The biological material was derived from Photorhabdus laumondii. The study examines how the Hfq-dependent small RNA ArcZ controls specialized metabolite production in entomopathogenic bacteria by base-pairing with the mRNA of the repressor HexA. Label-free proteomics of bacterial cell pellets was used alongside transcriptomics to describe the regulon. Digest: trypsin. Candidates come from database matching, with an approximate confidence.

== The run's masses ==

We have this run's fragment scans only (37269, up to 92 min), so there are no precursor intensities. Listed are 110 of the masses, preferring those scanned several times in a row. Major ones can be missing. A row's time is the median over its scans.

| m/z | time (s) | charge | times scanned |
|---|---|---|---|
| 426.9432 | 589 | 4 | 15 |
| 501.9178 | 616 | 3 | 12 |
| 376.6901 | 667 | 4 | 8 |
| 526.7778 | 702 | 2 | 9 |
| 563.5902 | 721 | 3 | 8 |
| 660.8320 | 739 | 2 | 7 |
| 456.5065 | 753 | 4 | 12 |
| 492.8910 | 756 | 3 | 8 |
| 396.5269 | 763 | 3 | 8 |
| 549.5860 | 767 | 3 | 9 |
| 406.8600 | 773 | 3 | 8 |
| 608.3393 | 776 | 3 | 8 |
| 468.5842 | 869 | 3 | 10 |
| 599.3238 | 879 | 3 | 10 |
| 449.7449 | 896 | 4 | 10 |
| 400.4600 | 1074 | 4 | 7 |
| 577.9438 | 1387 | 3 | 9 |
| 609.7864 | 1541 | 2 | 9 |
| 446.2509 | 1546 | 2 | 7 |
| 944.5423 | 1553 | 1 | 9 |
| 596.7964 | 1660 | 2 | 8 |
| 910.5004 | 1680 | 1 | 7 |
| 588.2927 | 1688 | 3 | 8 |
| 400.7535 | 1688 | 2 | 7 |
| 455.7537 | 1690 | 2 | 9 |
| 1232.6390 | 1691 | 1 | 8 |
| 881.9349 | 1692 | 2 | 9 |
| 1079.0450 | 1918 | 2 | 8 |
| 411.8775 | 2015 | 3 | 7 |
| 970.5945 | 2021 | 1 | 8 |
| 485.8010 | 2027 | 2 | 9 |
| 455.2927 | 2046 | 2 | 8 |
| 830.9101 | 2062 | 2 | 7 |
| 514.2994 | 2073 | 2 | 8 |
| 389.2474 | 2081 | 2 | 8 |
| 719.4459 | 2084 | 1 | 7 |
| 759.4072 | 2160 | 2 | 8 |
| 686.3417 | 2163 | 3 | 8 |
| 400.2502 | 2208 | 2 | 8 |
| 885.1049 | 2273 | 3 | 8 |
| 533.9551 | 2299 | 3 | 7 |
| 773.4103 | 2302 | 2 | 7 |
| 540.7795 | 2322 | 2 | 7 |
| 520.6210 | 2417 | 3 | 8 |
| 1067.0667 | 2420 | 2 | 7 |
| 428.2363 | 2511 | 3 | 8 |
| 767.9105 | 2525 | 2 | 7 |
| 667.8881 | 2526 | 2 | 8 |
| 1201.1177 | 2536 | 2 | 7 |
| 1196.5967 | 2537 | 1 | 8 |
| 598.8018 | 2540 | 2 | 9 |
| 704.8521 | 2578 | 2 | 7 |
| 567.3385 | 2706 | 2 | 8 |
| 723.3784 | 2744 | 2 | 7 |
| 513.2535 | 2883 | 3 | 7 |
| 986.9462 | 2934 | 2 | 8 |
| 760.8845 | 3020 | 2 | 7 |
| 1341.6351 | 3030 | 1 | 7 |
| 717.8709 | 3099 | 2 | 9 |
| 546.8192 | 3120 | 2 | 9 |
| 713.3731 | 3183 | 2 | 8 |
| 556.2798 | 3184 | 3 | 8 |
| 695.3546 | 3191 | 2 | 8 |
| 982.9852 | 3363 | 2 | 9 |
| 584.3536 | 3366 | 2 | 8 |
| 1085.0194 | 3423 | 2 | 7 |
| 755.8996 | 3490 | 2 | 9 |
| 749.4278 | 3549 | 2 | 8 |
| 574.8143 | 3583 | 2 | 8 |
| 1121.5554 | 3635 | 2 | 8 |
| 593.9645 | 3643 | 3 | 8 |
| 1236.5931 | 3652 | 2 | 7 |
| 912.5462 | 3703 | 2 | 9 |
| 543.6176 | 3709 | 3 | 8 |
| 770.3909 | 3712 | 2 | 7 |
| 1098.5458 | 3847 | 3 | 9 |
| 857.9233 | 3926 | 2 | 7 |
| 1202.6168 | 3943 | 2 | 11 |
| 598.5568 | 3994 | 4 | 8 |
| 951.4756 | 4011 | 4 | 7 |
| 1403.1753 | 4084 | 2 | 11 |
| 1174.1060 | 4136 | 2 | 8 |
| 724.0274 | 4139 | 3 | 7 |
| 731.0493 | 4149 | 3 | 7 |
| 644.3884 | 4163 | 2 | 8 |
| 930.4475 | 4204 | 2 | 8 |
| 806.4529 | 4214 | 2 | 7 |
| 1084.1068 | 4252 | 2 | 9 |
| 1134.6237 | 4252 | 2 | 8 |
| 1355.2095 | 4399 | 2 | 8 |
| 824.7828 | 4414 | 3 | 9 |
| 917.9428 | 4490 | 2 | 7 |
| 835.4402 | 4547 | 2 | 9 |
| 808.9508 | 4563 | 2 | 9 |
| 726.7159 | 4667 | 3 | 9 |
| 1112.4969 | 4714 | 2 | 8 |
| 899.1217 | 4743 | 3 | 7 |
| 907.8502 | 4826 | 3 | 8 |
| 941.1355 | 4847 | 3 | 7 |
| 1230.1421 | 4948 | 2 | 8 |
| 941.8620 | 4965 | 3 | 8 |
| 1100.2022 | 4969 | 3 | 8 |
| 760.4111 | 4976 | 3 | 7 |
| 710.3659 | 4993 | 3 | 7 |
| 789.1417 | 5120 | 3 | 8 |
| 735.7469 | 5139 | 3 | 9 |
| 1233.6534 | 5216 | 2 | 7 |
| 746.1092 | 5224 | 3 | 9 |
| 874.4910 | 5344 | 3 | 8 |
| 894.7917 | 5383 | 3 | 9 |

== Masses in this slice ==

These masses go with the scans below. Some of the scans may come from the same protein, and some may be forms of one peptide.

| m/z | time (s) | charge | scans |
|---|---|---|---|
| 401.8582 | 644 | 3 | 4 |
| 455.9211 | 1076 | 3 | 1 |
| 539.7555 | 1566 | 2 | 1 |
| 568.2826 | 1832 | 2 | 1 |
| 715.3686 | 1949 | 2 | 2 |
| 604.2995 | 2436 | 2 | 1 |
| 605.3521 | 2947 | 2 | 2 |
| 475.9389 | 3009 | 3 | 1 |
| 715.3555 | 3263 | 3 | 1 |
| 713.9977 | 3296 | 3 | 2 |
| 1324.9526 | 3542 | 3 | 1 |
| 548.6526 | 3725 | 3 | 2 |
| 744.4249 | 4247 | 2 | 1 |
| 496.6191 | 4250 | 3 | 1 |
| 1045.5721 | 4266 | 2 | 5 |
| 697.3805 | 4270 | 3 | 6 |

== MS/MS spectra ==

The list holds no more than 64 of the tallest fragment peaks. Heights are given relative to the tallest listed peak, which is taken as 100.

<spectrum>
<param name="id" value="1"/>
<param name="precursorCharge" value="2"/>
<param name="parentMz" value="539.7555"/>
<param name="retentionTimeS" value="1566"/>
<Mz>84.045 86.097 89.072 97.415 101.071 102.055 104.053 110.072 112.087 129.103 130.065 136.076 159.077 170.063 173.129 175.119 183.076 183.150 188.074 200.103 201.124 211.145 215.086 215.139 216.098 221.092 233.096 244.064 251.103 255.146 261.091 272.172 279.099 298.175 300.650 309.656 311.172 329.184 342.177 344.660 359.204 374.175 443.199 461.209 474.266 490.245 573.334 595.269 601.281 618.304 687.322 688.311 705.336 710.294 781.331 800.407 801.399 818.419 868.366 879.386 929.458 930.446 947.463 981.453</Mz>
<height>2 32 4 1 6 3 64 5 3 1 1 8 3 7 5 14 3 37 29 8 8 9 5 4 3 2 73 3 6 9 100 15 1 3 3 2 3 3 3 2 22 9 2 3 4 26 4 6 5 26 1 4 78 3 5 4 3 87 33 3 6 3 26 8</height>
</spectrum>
Peak assignments:
- 84.045: imm(E-H2O)
- 86.097: imm(L/I)
- 101.071: imm(Q)
- 102.055: imm(E)
- 104.053: imm(M)
- 112.087: imm(R-NH3)
- 173.129: int LS-CO
- 175.119: y1
- 201.124: int LS
- 216.098: int SQ
- 233.096: a2
- 255.146: y2-NH3
- 261.091: b2
- 272.172: y2
- 300.650: y5-H2O^2+
- 309.656: y5^2+
- 311.172: int LSQ-H2O
- 329.184: int LSQ
- 342.177: y3-NH3
- 344.660: y6-NH3^2+
- 359.204: y3
- 374.175: b3
- 443.199: b4-H2O
- 461.209: b4
- 490.245: y4
- 601.281: y5-NH3
- 618.304: y5
- 687.322: y6-H2O
- 688.311: y6-NH3
- 705.336: y6
- 800.407: y7-H2O
- 801.399: y7-NH3
- 818.419: y7
- 929.458: y8-H2O
- 930.446: y8-H2O iso1
- 947.463: y8
Likeliest peptide: MELSQMSPR [0.99]
Source protein: Stringent starvation protein B (sspB, A0A6L9JLH4)

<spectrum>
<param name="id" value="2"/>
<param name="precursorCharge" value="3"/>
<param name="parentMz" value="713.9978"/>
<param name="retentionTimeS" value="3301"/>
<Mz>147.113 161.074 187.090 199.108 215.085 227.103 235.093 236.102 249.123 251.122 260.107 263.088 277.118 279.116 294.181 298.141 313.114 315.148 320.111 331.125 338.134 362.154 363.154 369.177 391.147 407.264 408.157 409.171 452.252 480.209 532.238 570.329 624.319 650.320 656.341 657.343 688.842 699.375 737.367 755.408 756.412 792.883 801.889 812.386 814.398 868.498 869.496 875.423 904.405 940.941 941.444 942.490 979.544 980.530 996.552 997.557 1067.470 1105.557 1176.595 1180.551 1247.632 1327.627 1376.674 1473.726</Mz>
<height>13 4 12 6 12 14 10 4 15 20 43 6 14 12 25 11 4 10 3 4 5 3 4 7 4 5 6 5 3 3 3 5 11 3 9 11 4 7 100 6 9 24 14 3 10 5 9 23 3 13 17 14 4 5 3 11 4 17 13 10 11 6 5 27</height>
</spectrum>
Peak assignments:
- 147.113: y1
- 199.108: int EP-CO
- 227.103: int EP
- 235.093: int MM-CO
- 249.123: int FE-CO
- 251.122: int MF-CO
- 260.107: b3
- 263.088: int MM
- 277.118: int FE
- 279.116: int MF
- 294.181: y2
- 298.141: int PEA
- 320.111: int GMM
- 363.154: a4
- 369.177: int PEAA
- 391.147: b4
- 407.264: y3
- 408.157: int MFE
- 532.238: int PEAAY
- 570.329: y4
- 624.319: y10^2+
- 688.842: y11^2+
- 699.375: y5
- 737.367: y12^2+
- 792.883: y13-H2O^2+
- 801.889: y13^2+
- 814.398: y6
- 875.423: y14^2+
- 940.941: y15^2+
- 941.444: y15^2+ iso1
- 942.490: y7
- 1105.557: y8
- 1176.595: y9
- 1247.632: y10
- 1376.674: y11
- 1473.726: y12
Likeliest peptide: AGMMFEPEAAYKDEYLFK [0.99]
Source protein: Stringent starvation protein B (sspB, A0A6L9JLH4)
Likely interfering peptide: AGDSVQLVGFGTFK (2+, m/z 713.37): b4 331.125, y4 452.252, y6 656.341, y7 755.408, y8 868.498, y9 996.552

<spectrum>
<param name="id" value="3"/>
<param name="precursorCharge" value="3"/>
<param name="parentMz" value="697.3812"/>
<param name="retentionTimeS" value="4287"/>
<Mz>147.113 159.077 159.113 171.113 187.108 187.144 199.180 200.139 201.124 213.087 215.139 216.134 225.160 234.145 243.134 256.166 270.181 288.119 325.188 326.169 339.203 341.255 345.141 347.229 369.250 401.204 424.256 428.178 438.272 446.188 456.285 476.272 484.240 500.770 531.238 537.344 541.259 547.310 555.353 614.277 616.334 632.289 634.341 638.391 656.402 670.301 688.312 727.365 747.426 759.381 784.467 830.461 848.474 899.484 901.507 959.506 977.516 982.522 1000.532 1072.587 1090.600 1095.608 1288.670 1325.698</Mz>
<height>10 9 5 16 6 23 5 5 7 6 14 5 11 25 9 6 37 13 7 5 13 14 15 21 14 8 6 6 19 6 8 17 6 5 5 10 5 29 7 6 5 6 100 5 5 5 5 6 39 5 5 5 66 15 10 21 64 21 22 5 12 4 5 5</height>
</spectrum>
Peak assignments:
- 147.113: y1
- 159.077: int TG
- 159.113: int VS-CO
- 171.113: b2
- 187.108: int VS
- 187.144: int TL-CO
- 201.124: int VT
- 215.139: int TL
- 216.134: y2-H2O
- 234.145: y2
- 243.134: int LE
- 256.166: int GVV
- 270.181: b3
- 288.119: int ADT
- 341.255: a4
- 345.141: int TGAD
- 347.229: y3
- 369.250: b4
- 401.204: int ADTL
- 438.272: b5-H2O
- 456.285: b5
- 476.272: y4
- 537.344: b6-H2O
- 547.310: y5
- 555.353: b6
- 616.334: y6-H2O
- 634.341: y6
- 638.391: b7-H2O
- 656.402: b7
- 747.426: y7
- 830.461: y8-H2O
- 848.474: y8
- 899.484: b10
- 959.506: y9-H2O
- 977.516: y9
- 982.522: b11-H2O
- 1000.532: b11
- 1072.587: y10-H2O
- 1090.600: y10
- 1095.608: b12-H2O
- 1288.670: y12-H2O
- 1325.698: b14-H2O
Likeliest peptide: IGVVSVTGADTLETLSAELSK [0.99]
Source protein: DUF1471 domain-containing protein (GPY51_10185, A0A6L9JK98)

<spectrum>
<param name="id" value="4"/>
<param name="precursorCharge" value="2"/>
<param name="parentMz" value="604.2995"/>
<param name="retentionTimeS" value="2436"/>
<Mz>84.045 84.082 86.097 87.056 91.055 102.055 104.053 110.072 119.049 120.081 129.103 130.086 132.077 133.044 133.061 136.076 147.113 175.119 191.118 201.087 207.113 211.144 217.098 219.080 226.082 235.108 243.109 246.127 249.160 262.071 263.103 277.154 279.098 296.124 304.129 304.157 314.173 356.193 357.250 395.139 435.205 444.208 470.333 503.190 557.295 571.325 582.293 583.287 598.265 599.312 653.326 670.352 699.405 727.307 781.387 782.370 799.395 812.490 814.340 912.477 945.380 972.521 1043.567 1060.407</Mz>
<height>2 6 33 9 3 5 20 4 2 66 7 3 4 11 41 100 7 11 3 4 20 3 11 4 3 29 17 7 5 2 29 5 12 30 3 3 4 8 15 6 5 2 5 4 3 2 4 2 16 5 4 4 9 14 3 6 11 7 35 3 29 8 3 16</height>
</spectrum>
Peak assignments:
- 84.045: imm(E-H2O)
- 86.097: imm(L/I)
- 87.056: a1
- 102.055: imm(E)
- 133.061: y1
- 136.076: imm(Y)
- 226.082: b2-NH3
- 243.109: b2
- 279.098: y2-NH3
- 296.124: y2
- 314.173: int AEI
- 356.193: b3
- 571.325: a6
- 582.293: b6-NH3
- 583.287: b6-NH3 iso1
- 599.312: b6
- 653.326: b7-NH3
- 670.352: b7
- 781.387: b8-H2O
- 782.370: b8-NH3
- 799.395: b8
- 912.477: b9
Likeliest peptide: NQLSGVAEIYN [0.99]
Source protein: DUF1471 domain-containing protein (GPY51_10185, A0A6L9JK98)
Likely interfering peptide: YAC[Carbamidomethyl]INDLPIK (2+, m/z 603.81): y1 147.113, b2 235.108, y3 357.250, b3 395.139, y4 470.333, y6 699.405, y7 812.490, y8 972.521, y9 1043.567

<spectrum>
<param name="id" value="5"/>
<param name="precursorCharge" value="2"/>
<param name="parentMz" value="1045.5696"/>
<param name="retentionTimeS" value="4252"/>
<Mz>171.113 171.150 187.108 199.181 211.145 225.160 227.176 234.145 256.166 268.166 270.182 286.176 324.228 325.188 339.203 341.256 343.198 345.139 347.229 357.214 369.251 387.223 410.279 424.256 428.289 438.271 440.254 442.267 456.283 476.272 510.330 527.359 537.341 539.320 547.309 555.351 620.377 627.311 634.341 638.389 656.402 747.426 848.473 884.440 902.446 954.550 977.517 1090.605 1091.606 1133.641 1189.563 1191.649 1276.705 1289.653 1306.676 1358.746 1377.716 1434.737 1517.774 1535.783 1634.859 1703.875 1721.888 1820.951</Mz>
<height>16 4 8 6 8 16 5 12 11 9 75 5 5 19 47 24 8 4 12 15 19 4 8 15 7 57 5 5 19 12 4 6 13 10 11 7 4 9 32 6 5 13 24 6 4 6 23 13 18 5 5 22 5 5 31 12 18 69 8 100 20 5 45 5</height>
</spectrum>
Same neutral mass as scan 3, at another charge. Shared peaks include scan 3's y3, y4, y5, y6, y7, y8, y9 and y10.
Peak assignments:
- 171.113: b2
- 187.108: int VS
- 234.145: y2
- 256.166: int GVV
- 268.166: int VVS-H2O
- 270.182: b3
- 286.176: int VVS
- 341.256: a4
- 343.198: int GVVS
- 345.139: int TGAD
- 347.229: y3
- 369.251: b4
- 387.223: int VSVT
- 428.289: a5
- 438.271: b5-H2O
- 456.283: b5
- 476.272: y4
- 527.359: a6
- 537.341: b6-H2O
- 547.309: y5
- 555.351: b6
- 634.341: y6
- 638.389: b7-H2O
- 656.402: b7
- 747.426: y7
- 848.473: y8
- 977.517: y9
- 1090.605: y10
- 1091.606: y10 iso1
- 1191.649: y11
- 1289.653: y12-NH3
- 1306.676: y12
- 1377.716: y13
- 1434.737: y14
- 1517.774: y15-H2O
- 1535.783: y15
- 1634.859: y16
- 1703.875: y17-H2O
- 1721.888: y17
- 1820.951: y18
Likeliest peptide: IGVVSVTGADTLETLSAELSK [0.99]
Source protein: DUF1471 domain-containing protein (GPY51_10185, A0A6L9JK98)

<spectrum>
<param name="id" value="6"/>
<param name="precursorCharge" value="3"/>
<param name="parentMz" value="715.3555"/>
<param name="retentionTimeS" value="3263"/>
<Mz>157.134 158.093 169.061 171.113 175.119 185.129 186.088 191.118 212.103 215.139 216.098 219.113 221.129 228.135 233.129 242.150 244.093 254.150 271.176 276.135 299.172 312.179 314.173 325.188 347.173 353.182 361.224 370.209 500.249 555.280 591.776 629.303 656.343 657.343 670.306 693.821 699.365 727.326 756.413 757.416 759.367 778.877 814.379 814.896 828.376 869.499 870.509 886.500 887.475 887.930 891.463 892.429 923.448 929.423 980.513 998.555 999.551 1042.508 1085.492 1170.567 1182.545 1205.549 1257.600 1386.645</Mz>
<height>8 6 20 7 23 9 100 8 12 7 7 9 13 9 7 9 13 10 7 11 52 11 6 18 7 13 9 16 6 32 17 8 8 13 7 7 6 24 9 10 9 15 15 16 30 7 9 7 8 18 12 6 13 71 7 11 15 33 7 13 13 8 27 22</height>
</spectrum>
Peak assignments:
- 157.134: int LA-CO
- 158.093: a2
- 169.061: b2-NH3
- 171.113: int GI
- 175.119: y1
- 185.129: int LA
- 186.088: b2
- 191.118: int AF-CO
- 215.139: int IT
- 216.098: int SQ
- 219.113: int AF
- 228.135: int NL
- 242.150: int QI
- 271.176: a3
- 276.135: int FAG
- 299.172: b3
- 312.179: y2
- 347.173: int AFAG
- 353.182: b4-NH3
- 370.209: b4
- 500.249: b5-NH3
- 555.280: y4
- 629.303: y11^2+
- 670.306: y5
- 693.821: y12^2+
- 727.326: y6
- 778.877: y14^2+
- 828.376: y7
- 887.930: y16^2+
- 923.448: y17^2+
- 929.423: y8
- 1042.508: y9
- 1170.567: y10
- 1257.600: y11
- 1386.645: y12
Likeliest peptide: ANLAFAGIESQITTGDGWHR [0.99]
Source protein: Cell division protein FtsN (ftsN, A0A6L9JPA8)

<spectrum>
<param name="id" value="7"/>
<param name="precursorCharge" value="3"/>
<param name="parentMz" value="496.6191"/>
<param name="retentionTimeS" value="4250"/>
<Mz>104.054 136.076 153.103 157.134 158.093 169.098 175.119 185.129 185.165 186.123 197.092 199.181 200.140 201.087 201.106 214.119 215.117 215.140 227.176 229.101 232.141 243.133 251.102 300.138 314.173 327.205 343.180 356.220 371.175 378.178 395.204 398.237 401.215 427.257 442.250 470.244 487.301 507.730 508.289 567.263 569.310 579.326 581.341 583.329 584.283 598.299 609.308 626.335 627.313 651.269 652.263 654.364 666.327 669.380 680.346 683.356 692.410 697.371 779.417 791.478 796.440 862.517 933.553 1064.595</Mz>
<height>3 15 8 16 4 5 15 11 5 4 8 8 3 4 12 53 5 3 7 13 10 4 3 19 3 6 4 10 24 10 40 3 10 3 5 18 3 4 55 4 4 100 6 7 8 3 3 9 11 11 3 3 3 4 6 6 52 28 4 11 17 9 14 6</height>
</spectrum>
Peak assignments:
- 104.054: imm(M)
- 136.076: imm(Y)
- 157.134: int IA-CO
- 158.093: y1-NH3
- 175.119: y1
- 185.129: int IA
- 186.123: a2
- 197.092: b2-NH3
- 201.106: int PM-CO
- 214.119: b2
- 215.117: y2-NH3
- 229.101: int PM
- 232.141: y2
- 300.138: int PMA
- 327.205: b3
- 371.175: int PMAA
- 378.178: y3-NH3
- 395.204: y3
- 470.244: int PMAAV
- 508.289: y4
- 579.326: y5
- 583.329: int PMAAVI
- 609.308: b6-NH3
- 626.335: b6
- 669.380: a7
- 680.346: b7-NH3
- 692.410: y6
- 697.371: b7
- 779.417: b8-NH3
- 791.478: y7
- 796.440: b8
- 862.517: y8
- 933.553: y9
- 1064.595: y10
Likeliest peptide: VNIPMAAVIAIYGR [0.99]
Source protein: Stringent starvation protein B (sspB, A0A6L9JLH4)

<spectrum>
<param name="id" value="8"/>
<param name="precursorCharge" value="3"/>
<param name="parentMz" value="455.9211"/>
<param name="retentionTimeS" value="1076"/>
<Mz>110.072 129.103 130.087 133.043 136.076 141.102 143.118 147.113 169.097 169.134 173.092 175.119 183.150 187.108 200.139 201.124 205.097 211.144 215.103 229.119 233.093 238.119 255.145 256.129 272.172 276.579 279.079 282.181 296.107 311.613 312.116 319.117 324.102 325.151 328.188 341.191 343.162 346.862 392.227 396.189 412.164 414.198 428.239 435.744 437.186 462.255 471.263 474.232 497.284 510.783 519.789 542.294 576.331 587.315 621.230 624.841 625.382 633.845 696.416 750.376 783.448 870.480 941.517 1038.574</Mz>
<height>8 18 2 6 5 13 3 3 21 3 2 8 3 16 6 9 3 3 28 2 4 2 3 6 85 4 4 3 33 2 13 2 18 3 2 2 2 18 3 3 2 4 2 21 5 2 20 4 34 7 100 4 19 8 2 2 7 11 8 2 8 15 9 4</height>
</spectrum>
Peak assignments: no ion series assigned
Likeliest peptide: no confident match

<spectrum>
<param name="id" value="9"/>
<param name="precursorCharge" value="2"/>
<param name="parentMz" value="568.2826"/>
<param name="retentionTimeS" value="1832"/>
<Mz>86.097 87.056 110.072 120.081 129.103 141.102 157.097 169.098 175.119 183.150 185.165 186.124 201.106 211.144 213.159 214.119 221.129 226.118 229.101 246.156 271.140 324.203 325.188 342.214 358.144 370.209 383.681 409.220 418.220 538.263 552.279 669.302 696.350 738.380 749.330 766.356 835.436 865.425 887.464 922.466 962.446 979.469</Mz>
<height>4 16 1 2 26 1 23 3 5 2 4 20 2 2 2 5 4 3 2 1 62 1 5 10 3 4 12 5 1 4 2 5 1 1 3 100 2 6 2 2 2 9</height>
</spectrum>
Peak assignments:
- 87.056: imm(N)
- 129.103: a2
- 157.097: b2
- 175.119: y1
- 186.124: int VN-CO
- 201.106: int PM-CO
- 214.119: int VN
- 229.101: int PM
- 246.156: y2
- 271.140: b3
- 342.214: a4
- 358.144: int PME
- 370.209: b4
- 383.681: y6^2+
- 409.220: y3
- 538.263: y4
- 669.302: y5
- 749.330: y6-NH3
- 766.356: y6
- 865.425: y7
- 962.446: y8-NH3
- 979.469: y8
Likeliest peptide: GVNVPMEYAR [0.99]
Source protein: Stringent starvation protein B (sspB, A0A6L9JLH4)

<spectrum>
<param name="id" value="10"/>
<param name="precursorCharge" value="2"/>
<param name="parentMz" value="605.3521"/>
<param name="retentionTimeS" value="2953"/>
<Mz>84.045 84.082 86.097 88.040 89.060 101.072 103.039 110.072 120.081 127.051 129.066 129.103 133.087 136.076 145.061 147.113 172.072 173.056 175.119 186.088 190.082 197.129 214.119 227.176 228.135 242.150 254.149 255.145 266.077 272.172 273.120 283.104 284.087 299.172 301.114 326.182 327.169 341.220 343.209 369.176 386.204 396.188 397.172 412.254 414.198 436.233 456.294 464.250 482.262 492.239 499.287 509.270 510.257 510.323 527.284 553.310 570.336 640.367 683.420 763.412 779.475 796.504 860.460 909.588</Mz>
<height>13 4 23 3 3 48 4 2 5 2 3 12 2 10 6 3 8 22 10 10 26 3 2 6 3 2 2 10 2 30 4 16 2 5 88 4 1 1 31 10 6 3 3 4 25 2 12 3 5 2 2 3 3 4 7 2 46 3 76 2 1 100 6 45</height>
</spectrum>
Peak assignments:
- 84.045: imm(Q-NH3)
- 86.097: imm(L/I)
- 88.040: a1
- 101.072: imm(Q)
- 145.061: a2
- 173.056: b2
- 175.119: y1
- 186.088: int GQ
- 227.176: int IL
- 228.135: int LN
- 242.150: int QI
- 255.145: y2-NH3
- 272.172: y2
- 273.120: a3
- 283.104: b3-H2O
- 284.087: b3-NH3
- 299.172: int GQI
- 301.114: b3
- 326.182: y3-NH3
- 341.220: int LLN
- 343.209: y3
- 386.204: a4
- 396.188: b4-H2O
- 397.172: b4-NH3
- 412.254: int GQIL
- 414.198: b4
- 456.294: y4
- 499.287: a5
- 509.270: b5-H2O
- 510.257: b5-NH3
- 527.284: b5
- 553.310: y5-NH3
- 570.336: y5
- 640.367: b6
- 683.420: y6
- 779.475: y7-NH3
- 796.504: y7
- 909.588: y8
Likeliest peptide: DGQILLNIAPR [0.99]
Source protein: Stringent starvation protein B (sspB, A0A6L9JLH4)

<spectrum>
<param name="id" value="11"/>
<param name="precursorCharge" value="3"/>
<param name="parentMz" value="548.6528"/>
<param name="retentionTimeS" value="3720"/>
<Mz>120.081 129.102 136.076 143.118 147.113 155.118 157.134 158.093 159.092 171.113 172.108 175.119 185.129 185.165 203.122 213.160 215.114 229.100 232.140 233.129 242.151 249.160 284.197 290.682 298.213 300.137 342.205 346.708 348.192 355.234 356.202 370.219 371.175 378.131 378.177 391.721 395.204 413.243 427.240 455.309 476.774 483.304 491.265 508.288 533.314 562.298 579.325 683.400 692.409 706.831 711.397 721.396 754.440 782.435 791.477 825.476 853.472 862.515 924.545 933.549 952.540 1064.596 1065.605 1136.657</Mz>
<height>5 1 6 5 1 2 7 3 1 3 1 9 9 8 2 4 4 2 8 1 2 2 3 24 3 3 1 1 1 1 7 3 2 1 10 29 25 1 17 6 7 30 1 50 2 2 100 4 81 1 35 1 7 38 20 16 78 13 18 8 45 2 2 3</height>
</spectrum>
Compared with scan 7, this peptide measures about 156.10 Da heavier. The peaks in common include that scan's y3, y4, y5, y6, y7, y8, y9 and y10. Moved by the same mass: that scan's b2 to 370.219 (b3 here), b3 to 483.304 (b4 here), b6 to 782.435 (b7 here), b7 to 853.472 (b8 here), b8 to 952.540 (b9 here).
Peak assignments:
- 120.081: b2-NH3^2+
- 136.076: imm(Y)
- 143.118: int AV-CO
- 157.134: int IA-CO
- 158.093: y1-NH3
- 171.113: int AV
- 175.119: y1
- 185.129: int IA
- 185.165: int VI-CO
- 213.160: int VI
- 215.114: y2-NH3
- 229.100: int PM
- 232.140: y2
- 242.151: int AAV
- 284.197: int AVI
- 290.682: b5^2+
- 298.213: int IAI
- 300.137: int PMA
- 346.708: y6^2+
- 348.192: int AIY
- 355.234: int AAVI
- 356.202: b6^2+
- 370.219: b3
- 371.175: int PMAA
- 378.177: y3-NH3
- 391.721: b7^2+
- 395.204: y3
- 427.240: b8^2+
- 455.309: a4
- 476.774: b9^2+
- 483.304: b4
- 491.265: y4-NH3
- 508.288: y4
- 533.314: b10^2+
- 562.298: y5-NH3
- 579.325: y5
- 683.400: a6
- 692.409: y6
- 711.397: b6
- 754.440: a7
- 782.435: b7
- 791.477: y7
- 825.476: a8
- 853.472: b8
- 862.515: y8
- 924.545: a9
- 933.549: y9
- 952.540: b9
- 1064.596: y10
- 1065.605: y10 iso1
- 1136.657: b11
Likeliest peptide: RVNIPMAAVIAIYGR [0.99]
Source protein: Stringent starvation protein B (sspB, A0A6L9JLH4)

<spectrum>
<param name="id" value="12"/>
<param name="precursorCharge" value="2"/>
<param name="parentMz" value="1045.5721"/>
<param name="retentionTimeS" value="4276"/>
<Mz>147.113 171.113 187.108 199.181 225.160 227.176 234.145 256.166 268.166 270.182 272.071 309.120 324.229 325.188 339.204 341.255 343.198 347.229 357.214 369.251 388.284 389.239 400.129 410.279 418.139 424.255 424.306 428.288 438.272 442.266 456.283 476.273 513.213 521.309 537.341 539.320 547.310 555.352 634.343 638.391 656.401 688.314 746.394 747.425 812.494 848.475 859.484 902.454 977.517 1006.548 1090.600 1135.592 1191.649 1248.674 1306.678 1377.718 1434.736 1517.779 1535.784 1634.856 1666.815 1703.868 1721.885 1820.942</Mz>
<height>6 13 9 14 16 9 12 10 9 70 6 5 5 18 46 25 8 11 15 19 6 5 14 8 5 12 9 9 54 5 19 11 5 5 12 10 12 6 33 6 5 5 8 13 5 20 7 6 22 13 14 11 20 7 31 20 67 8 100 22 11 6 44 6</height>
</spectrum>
Same precursor as scan 5 and at about the same time. Shared peaks include scan 5's y11, y12, y13, y14, y15, y16, y17 and y18.
Peak assignments:
- 147.113: y1
- 171.113: b2
- 187.108: int VS
- 234.145: y2
- 256.166: int GVV
- 270.182: b3
- 341.255: a4
- 343.198: int GVVS
- 347.229: y3
- 369.251: b4
- 428.288: a5
- 438.272: b5-H2O
- 456.283: b5
- 476.273: y4
- 537.341: b6-H2O
- 547.310: y5
- 555.352: b6
- 634.343: y6
- 638.391: b7-H2O
- 656.401: b7
- 747.425: y7
- 848.475: y8
- 977.517: y9
- 1090.600: y10
- 1191.649: y11
- 1306.678: y12
- 1377.718: y13
- 1434.736: y14
- 1517.779: y15-H2O
- 1535.784: y15
- 1634.856: y16
- 1703.868: y17-H2O
- 1721.885: y17
- 1820.942: y18
Likeliest peptide: IGVVSVTGADTLETLSAELSK [0.90]
Source protein: DUF1471 domain-containing protein (GPY51_10185, A0A6L9JK98)

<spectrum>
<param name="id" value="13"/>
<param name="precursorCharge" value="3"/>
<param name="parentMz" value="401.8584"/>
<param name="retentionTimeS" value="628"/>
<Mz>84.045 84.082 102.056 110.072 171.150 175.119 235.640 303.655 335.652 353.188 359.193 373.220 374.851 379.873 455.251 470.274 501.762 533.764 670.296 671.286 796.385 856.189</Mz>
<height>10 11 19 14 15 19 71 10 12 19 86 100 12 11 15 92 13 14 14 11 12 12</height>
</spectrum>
Peak assignments: no ion series assigned
Likeliest peptide: no confident match

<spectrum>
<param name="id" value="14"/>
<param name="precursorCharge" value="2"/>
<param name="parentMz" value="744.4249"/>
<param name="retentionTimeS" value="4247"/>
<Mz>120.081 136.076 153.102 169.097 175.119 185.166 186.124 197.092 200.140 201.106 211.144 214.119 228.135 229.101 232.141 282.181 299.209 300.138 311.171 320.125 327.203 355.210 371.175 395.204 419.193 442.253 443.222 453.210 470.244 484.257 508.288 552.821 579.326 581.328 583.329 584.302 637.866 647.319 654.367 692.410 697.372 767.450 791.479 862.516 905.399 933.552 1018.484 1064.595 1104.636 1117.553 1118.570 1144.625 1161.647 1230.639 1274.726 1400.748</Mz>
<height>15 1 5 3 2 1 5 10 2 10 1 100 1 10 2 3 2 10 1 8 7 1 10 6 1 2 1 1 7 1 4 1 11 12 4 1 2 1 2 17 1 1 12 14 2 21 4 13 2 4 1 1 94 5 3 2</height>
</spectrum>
Same neutral mass as scan 7, in a different charge state and at about the same time. Shared peaks include that scan's y3, y4, y5, y6, y7, y8, y9 and y10.
Peak assignments:
- 136.076: imm(Y)
- 175.119: y1
- 186.124: a2
- 197.092: b2-NH3
- 200.140: int NI-CO
- 201.106: int PM-CO
- 211.144: int IP
- 214.119: b2
- 228.135: int NI
- 229.101: int PM
- 232.141: y2
- 299.209: a3
- 300.138: int PMA
- 327.203: b3
- 371.175: int PMAA
- 395.204: y3
- 470.244: int PMAAV
- 508.288: y4
- 579.326: y5
- 581.328: y11^2+
- 583.329: int PMAAVI
- 637.866: y12^2+
- 692.410: y6
- 697.372: b7
- 791.479: y7
- 862.516: y8
- 933.552: y9
- 1064.595: y10
- 1144.625: y11-NH3
- 1161.647: y11
- 1274.726: y12
Likeliest peptide: VNIPMAAVIAIYGR [0.99]
Source protein: Stringent starvation protein B (sspB, A0A6L9JLH4)

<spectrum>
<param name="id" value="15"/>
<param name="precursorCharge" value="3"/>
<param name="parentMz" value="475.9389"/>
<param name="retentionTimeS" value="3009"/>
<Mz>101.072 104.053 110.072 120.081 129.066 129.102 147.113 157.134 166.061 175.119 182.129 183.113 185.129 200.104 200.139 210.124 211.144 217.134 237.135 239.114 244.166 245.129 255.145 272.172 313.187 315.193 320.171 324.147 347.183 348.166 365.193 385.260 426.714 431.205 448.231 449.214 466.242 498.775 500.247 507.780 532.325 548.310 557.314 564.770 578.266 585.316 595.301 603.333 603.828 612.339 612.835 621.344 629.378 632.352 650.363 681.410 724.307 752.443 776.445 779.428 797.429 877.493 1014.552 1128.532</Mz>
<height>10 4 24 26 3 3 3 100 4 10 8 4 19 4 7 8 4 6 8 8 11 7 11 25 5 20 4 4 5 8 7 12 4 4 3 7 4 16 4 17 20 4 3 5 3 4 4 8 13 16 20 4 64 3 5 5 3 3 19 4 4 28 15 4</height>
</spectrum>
Peak assignments:
- 101.072: imm(Q)
- 110.072: imm(H)
- 120.081: imm(F)
- 157.134: a2
- 175.119: y1
- 185.129: b2
- 211.144: int IP
- 217.134: int FP-CO
- 237.135: int VH
- 239.114: int HT
- 245.129: int FP
- 255.145: y2-NH3
- 272.172: y2
- 313.187: b3
- 315.193: y5^2+
- 365.193: int QVH
- 385.260: y3
- 466.242: int QVHT
- 498.775: y8-H2O^2+
- 507.780: y8^2+
- 532.325: y4
- 548.310: y9-H2O^2+
- 557.314: y9^2+
- 612.835: y10-NH3^2+
- 621.344: y10^2+
- 629.378: y5
- 632.352: b6-H2O
- 650.363: b6
- 776.445: y6
- 779.428: b7-H2O
- 797.429: b7
- 877.493: y7
- 1014.552: y8
Likeliest peptide: AIQVHTFPFIPR [0.99]
Source protein: Glycosyltransferase (GPY51_15980, A0A6L9JRG7)

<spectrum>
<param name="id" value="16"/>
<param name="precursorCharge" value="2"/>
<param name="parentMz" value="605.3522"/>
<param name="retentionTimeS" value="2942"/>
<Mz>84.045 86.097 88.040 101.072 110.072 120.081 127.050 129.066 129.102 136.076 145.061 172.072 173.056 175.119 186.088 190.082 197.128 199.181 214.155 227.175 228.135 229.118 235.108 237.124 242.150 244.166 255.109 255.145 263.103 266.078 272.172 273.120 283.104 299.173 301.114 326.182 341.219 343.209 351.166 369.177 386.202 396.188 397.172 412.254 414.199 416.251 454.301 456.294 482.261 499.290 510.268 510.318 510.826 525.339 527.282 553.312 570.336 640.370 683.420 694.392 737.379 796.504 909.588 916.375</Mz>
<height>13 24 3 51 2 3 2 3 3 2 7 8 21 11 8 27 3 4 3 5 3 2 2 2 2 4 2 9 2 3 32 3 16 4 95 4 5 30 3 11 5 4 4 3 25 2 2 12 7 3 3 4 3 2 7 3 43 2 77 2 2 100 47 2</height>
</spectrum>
The same precursor as scan 10 and at about the same time. Shared peaks include that scan's y1, y2, y3, y4, y5, y6, y7 and y8.
Peak assignments:
- 84.045: imm(Q-NH3)
- 86.097: imm(L/I)
- 88.040: a1
- 101.072: imm(Q)
- 145.061: a2
- 173.056: b2
- 175.119: y1
- 186.088: int GQ
- 199.181: int IL-CO
- 214.155: int QI-CO
- 227.175: int IL
- 228.135: int LN
- 242.150: int QI
- 255.145: y2-NH3
- 272.172: y2
- 273.120: a3
- 283.104: b3-H2O
- 299.173: int GQI
- 301.114: b3
- 326.182: y3-NH3
- 341.219: int LLN
- 343.209: y3
- 386.202: a4
- 396.188: b4-H2O
- 397.172: b4-NH3
- 412.254: int GQIL
- 414.199: b4
- 454.301: int ILLN
- 456.294: y4
- 499.290: a5
- 527.282: b5
- 553.312: y5-NH3
- 570.336: y5
- 640.370: b6
- 683.420: y6
- 737.379: b7-NH3
- 796.504: y7
- 909.588: y8
Likeliest peptide: DGQILLNIAPR [0.99]
Source protein: Stringent starvation protein B (sspB, A0A6L9JLH4)

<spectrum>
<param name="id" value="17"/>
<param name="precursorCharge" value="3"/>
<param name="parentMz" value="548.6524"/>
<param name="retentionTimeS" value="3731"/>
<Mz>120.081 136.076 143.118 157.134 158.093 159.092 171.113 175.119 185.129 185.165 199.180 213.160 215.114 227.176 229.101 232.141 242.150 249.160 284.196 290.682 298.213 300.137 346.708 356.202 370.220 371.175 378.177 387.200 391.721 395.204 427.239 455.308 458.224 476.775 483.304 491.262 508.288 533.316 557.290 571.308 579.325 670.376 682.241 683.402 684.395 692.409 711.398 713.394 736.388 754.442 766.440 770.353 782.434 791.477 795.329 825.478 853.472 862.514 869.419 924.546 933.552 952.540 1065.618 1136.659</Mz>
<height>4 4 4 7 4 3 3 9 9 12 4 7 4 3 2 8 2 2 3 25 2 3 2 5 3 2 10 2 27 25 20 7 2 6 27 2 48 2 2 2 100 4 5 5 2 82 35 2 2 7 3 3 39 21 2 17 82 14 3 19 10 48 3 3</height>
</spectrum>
Same precursor as scan 11 and at about the same time. The peaks in common include scan 11's y3, y4, y5, y6, y6^2+, y7, y8 and y9.
Peak assignments:
- 120.081: b2-NH3^2+
- 136.076: imm(Y)
- 143.118: int AV-CO
- 157.134: int IA-CO
- 158.093: y1-NH3
- 171.113: int AV
- 175.119: y1
- 185.129: int IA
- 185.165: int VI-CO
- 213.160: int VI
- 215.114: y2-NH3
- 229.101: int PM
- 232.141: y2
- 242.150: int AAV
- 284.196: int AVI
- 290.682: b5^2+
- 298.213: int IAI
- 300.137: int PMA
- 346.708: y6^2+
- 356.202: b6^2+
- 370.220: b3
- 371.175: int PMAA
- 378.177: y3-NH3
- 391.721: b7^2+
- 395.204: y3
- 427.239: b8^2+
- 455.308: a4
- 476.775: b9^2+
- 483.304: b4
- 491.262: y4-NH3
- 508.288: y4
- 533.316: b10^2+
- 579.325: y5
- 683.402: a6
- 684.395: a6 iso1
- 692.409: y6
- 711.398: b6
- 754.442: a7
- 782.434: b7
- 791.477: y7
- 825.478: a8
- 853.472: b8
- 862.514: y8
- 924.546: a9
- 933.552: y9
- 952.540: b9
- 1065.618: b10
- 1136.659: b11
Likeliest peptide: RVNIPMAAVIAIYGR [0.99]
Source protein: Stringent starvation protein B (sspB, A0A6L9JLH4)

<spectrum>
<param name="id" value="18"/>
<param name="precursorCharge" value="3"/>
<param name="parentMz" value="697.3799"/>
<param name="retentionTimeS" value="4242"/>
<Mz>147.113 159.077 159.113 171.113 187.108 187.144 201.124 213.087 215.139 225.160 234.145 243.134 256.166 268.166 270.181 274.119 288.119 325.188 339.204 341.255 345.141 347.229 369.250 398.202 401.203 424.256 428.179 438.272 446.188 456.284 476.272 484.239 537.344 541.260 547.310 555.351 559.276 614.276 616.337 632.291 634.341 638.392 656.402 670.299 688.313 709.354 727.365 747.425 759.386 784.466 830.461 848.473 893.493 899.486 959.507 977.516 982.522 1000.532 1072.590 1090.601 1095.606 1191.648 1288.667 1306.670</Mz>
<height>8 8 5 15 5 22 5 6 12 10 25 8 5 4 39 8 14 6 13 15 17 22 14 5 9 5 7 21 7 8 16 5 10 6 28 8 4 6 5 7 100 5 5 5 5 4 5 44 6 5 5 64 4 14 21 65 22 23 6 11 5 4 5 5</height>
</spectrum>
Same precursor as scan 3. The peaks in common include scan 3's y3, y4, y5, y6, y7, y8, y9 and y10.
Peak assignments:
- 147.113: y1
- 159.077: int TG
- 159.113: int VS-CO
- 171.113: b2
- 187.108: int VS
- 187.144: int TL-CO
- 201.124: int VT
- 215.139: int TL
- 234.145: y2
- 243.134: int LE
- 256.166: int GVV
- 270.181: b3
- 288.119: int ADT
- 341.255: a4
- 345.141: int TGAD
- 347.229: y3
- 369.250: b4
- 401.203: int ADTL
- 438.272: b5-H2O
- 456.284: b5
- 476.272: y4
- 537.344: b6-H2O
- 547.310: y5
- 555.351: b6
- 616.337: y6-H2O
- 634.341: y6
- 638.392: b7-H2O
- 656.402: b7
- 709.354: y14-NH3^2+
- 747.425: y7
- 759.386: y15-H2O^2+
- 830.461: y8-H2O
- 848.473: y8
- 899.486: b10
- 959.507: y9-H2O
- 977.516: y9
- 982.522: b11-H2O
- 1000.532: b11
- 1072.590: y10-H2O
- 1090.601: y10
- 1095.606: b12-H2O
- 1191.648: y11
- 1288.667: y12-H2O
- 1306.670: y12
Likeliest peptide: IGVVSVTGADTLETLSAELSK [0.99]
Source protein: DUF1471 domain-containing protein (GPY51_10185, A0A6L9JK98)

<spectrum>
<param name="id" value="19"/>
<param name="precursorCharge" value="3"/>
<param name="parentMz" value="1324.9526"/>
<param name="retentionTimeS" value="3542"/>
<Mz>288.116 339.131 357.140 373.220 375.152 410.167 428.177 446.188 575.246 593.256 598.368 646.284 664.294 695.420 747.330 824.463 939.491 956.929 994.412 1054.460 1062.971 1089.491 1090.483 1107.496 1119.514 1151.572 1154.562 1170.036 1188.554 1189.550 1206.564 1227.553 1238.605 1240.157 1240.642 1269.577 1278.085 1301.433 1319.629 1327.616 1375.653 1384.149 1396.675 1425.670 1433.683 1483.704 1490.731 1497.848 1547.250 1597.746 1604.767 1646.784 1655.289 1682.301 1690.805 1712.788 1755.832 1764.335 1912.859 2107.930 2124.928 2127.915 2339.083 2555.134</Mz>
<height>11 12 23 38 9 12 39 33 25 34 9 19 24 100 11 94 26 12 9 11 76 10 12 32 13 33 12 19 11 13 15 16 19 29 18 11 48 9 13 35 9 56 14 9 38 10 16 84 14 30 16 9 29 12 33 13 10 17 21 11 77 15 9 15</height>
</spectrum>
Peak assignments:
- 288.116: b3
- 357.140: b4-H2O
- 373.220: y3
- 375.152: b4
- 428.177: b5-H2O
- 446.188: b5
- 575.246: b6-H2O
- 593.256: b6
- 598.368: y5
- 646.284: b7-H2O
- 664.294: b7
- 695.420: y6
- 747.330: b8-H2O
- 824.463: y7
- 939.491: y8
- 956.929: y18^2+
- 994.412: b10
- 1054.460: y20-NH3^2+
- 1062.971: y20^2+
- 1089.491: b11-H2O
- 1090.483: b11-H2O iso1
- 1107.496: b11
- 1119.514: y21^2+
- 1151.572: y10
- 1170.036: y22^2+
- 1188.554: b12-H2O
- 1189.550: b12-H2O iso1
- 1206.564: b12
- 1227.553: y23^2+
- 1238.605: y11
- 1278.085: y24^2+
- 1327.616: y25^2+
- 1384.149: y26^2+
- 1396.675: y13
- 1433.683: y27^2+
- 1483.704: y14
- 1547.250: y29^2+
- 1597.746: y15
- 1604.767: y30^2+
- 1646.784: y31-NH3^2+
- 1655.289: y31^2+
- 1682.301: y32-NH3^2+
- 1690.805: y32^2+
- 1712.788: y16
- 1755.832: y33-NH3^2+
- 1764.335: y33^2+
- 1912.859: y18
- 2124.928: y20
- 2339.083: y22
- 2555.134: y24
Likeliest peptide: ADTSAFATDNLVLVTDTLPDAEDNSGTSPDDEPPKPTR [0.99]
Source protein: Stringent starvation protein B (sspB, A0A6L9JLH4)

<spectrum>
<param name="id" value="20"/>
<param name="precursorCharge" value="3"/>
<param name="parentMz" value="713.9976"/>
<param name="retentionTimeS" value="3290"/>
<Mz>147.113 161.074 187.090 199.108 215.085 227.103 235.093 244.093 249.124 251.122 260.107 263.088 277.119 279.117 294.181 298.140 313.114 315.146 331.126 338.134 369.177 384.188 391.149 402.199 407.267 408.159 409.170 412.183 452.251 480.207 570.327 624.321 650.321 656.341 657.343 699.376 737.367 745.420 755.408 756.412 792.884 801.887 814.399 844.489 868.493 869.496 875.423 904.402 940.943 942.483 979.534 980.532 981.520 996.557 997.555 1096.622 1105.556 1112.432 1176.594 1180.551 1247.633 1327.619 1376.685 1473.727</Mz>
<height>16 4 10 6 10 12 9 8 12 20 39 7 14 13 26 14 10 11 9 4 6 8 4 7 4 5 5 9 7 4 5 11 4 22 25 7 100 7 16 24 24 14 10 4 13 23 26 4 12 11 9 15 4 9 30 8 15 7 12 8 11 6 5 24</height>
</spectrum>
The same precursor as scan 2 and at about the same time. The peaks in common include that scan's y10, y10^2+, y11, y12, y12^2+, y13^2+, y14^2+ and y15^2+.
Peak assignments:
- 147.113: y1
- 199.108: int EP-CO
- 227.103: int EP
- 235.093: int MM-CO
- 249.124: int FE-CO
- 251.122: int MF-CO
- 260.107: b3
- 263.088: int MM
- 277.119: int FE
- 279.117: int MF
- 294.181: y2
- 298.140: int PEA
- 369.177: int PEAA
- 391.149: b4
- 407.267: y3
- 408.159: int MFE
- 570.327: y4
- 624.321: y10^2+
- 699.376: y5
- 737.367: y12^2+
- 792.884: y13-H2O^2+
- 801.887: y13^2+
- 814.399: y6
- 875.423: y14^2+
- 940.943: y15^2+
- 1105.556: y8
- 1176.594: y9
- 1247.633: y10
- 1376.685: y11
- 1473.727: y12
Likeliest peptide: AGMMFEPEAAYKDEYLFK [0.99]
Source protein: Stringent starvation protein B (sspB, A0A6L9JLH4)
Likely interfering peptide: AGDSVQLVGFGTFK (2+, m/z 713.37): b3 244.093, b4 331.126, y4 452.251, y6 656.341, y7 755.408, y8 868.493, y9 996.557

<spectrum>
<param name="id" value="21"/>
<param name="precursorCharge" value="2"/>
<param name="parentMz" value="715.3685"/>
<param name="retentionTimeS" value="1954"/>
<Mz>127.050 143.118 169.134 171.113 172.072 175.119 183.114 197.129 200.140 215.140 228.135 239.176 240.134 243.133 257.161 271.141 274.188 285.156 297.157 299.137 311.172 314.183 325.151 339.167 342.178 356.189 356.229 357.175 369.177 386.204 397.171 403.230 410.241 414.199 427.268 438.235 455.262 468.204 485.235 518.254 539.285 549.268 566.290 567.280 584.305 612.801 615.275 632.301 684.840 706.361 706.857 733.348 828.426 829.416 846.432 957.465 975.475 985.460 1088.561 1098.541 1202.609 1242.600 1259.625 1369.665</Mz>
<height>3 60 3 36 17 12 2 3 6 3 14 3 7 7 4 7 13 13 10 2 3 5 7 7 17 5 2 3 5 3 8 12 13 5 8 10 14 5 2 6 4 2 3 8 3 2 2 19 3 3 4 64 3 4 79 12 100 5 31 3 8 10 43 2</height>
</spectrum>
Peak assignments:
- 143.118: a2
- 171.113: b2
- 172.072: int GN
- 175.119: y1
- 197.129: int LT-H2O
- 200.140: a3
- 215.140: int LT
- 228.135: b3
- 243.133: int LE
- 257.161: y2-NH3
- 271.141: int VGN
- 274.188: y2
- 285.156: int GNL
- 314.183: a4
- 325.151: b4-NH3
- 339.167: int NLE-H2O
- 342.178: b4
- 357.175: int NLE
- 386.204: y3-NH3
- 403.230: y3
- 414.199: int GNLE
- 427.268: a5
- 438.235: b5-NH3
- 455.262: b5
- 518.254: y4
- 566.290: b6-H2O
- 567.280: b6-NH3
- 584.305: b6
- 615.275: y5-NH3
- 632.301: y5
- 706.361: precursor-H2O^2+
- 706.857: precursor-NH3^2+
- 733.348: y6
- 828.426: y7-H2O
- 846.432: y7
- 957.465: y8-H2O
- 975.475: y8
- 1088.561: y9
- 1202.609: y10
- 1242.600: y11-NH3
- 1259.625: y11
Likeliest peptide: AVGNLELTNDEVR [0.99]
Source protein: Stringent starvation protein B (sspB, A0A6L9JLH4)

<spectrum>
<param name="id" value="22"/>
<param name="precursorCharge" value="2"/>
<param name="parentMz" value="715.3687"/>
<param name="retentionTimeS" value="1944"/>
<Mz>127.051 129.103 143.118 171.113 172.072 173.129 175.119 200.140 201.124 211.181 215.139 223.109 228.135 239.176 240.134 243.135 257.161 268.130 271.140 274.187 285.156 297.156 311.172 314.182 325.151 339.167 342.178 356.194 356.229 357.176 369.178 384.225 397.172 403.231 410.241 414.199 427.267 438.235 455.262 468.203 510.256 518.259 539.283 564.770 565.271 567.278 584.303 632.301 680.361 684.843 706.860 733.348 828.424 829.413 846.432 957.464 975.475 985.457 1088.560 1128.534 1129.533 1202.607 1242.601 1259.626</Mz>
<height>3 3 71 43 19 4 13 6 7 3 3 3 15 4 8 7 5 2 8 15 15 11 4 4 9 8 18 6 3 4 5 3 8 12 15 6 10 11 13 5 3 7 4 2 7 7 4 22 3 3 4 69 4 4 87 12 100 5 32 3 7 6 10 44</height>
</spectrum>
The same precursor as scan 21 and at about the same time. Shared peaks include that scan's y4, y5, y6, y7, y8, y9, y10 and y11.
Peak assignments:
- 143.118: a2
- 171.113: b2
- 172.072: int GN
- 175.119: y1
- 200.140: a3
- 215.139: int LT
- 228.135: b3
- 243.135: int LE
- 257.161: y2-NH3
- 271.140: int VGN
- 274.187: y2
- 285.156: int GNL
- 314.182: a4
- 325.151: b4-NH3
- 339.167: int NLE-H2O
- 342.178: b4
- 357.176: int NLE
- 384.225: int VGNL
- 403.231: y3
- 414.199: int GNLE
- 427.267: a5
- 438.235: b5-NH3
- 455.262: b5
- 518.259: y4
- 567.278: b6-NH3
- 584.303: b6
- 632.301: y5
- 680.361: b7-NH3
- 706.860: precursor-NH3^2+
- 733.348: y6
- 828.424: y7-H2O
- 829.413: y7-NH3
- 846.432: y7
- 957.464: y8-H2O
- 975.475: y8
- 1088.560: y9
- 1202.607: y10
- 1242.601: y11-NH3
- 1259.626: y11
Likeliest peptide: AVGNLELTNDEVR [0.99]
Source protein: Stringent starvation protein B (sspB, A0A6L9JLH4)

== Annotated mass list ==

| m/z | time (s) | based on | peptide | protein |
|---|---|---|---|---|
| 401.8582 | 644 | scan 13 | unknown | - |
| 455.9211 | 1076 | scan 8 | unknown | - |
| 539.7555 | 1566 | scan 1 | MELSQMSPR | sspB |
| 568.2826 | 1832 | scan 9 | GVNVPMEYAR | sspB |
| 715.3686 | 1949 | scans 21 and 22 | AVGNLELTNDEVR | sspB |
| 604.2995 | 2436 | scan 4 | NQLSGVAEIYN | DUF1471 domain-containing protein (A0A6L9JK98) |
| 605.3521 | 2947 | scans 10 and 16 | DGQILLNIAPR | sspB |
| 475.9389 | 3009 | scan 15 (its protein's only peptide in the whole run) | AIQVHTFPFIPR | Glycosyltransferase (A0A6L9JRG7) (rests on one peptide) |
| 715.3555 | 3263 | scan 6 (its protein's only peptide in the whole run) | ANLAFAGIESQITTGDGWHR | ftsN (rests on one peptide) |
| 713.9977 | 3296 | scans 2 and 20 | AGMMFEPEAAYKDEYLFK | sspB |
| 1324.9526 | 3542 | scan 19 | ADTSAFATDNLVLVTDTLPDAEDNSGTSPDDEPPKPTR | sspB |
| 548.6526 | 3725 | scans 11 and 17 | RVNIPMAAVIAIYGR | sspB |
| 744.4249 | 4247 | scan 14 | VNIPMAAVIAIYGR | sspB |
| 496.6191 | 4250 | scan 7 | VNIPMAAVIAIYGR | sspB |
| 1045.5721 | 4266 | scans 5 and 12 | IGVVSVTGADTLETLSAELSK | DUF1471 domain-containing protein (A0A6L9JK98) |
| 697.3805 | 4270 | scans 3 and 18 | IGVVSVTGADTLETLSAELSK | DUF1471 domain-containing protein (A0A6L9JK98) |

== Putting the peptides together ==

- Scans 1, 2, 7, 9, 10, 11, 14, 16, 17, 19, 20, 21 and 22: 8 peptides of Stringent starvation protein B (sspB, A0A6L9JLH4). These scans cover residues 1-9, 38-71, 82-96, 100-117 and 125-162 of its 171 residues.
- Scans 3, 4, 5, 12 and 18: 2 peptides of DUF1471 domain-containing protein (GPY51_10185, A0A6L9JK98). These scans cover residues 34-54 and 73-83 of its 83 residues.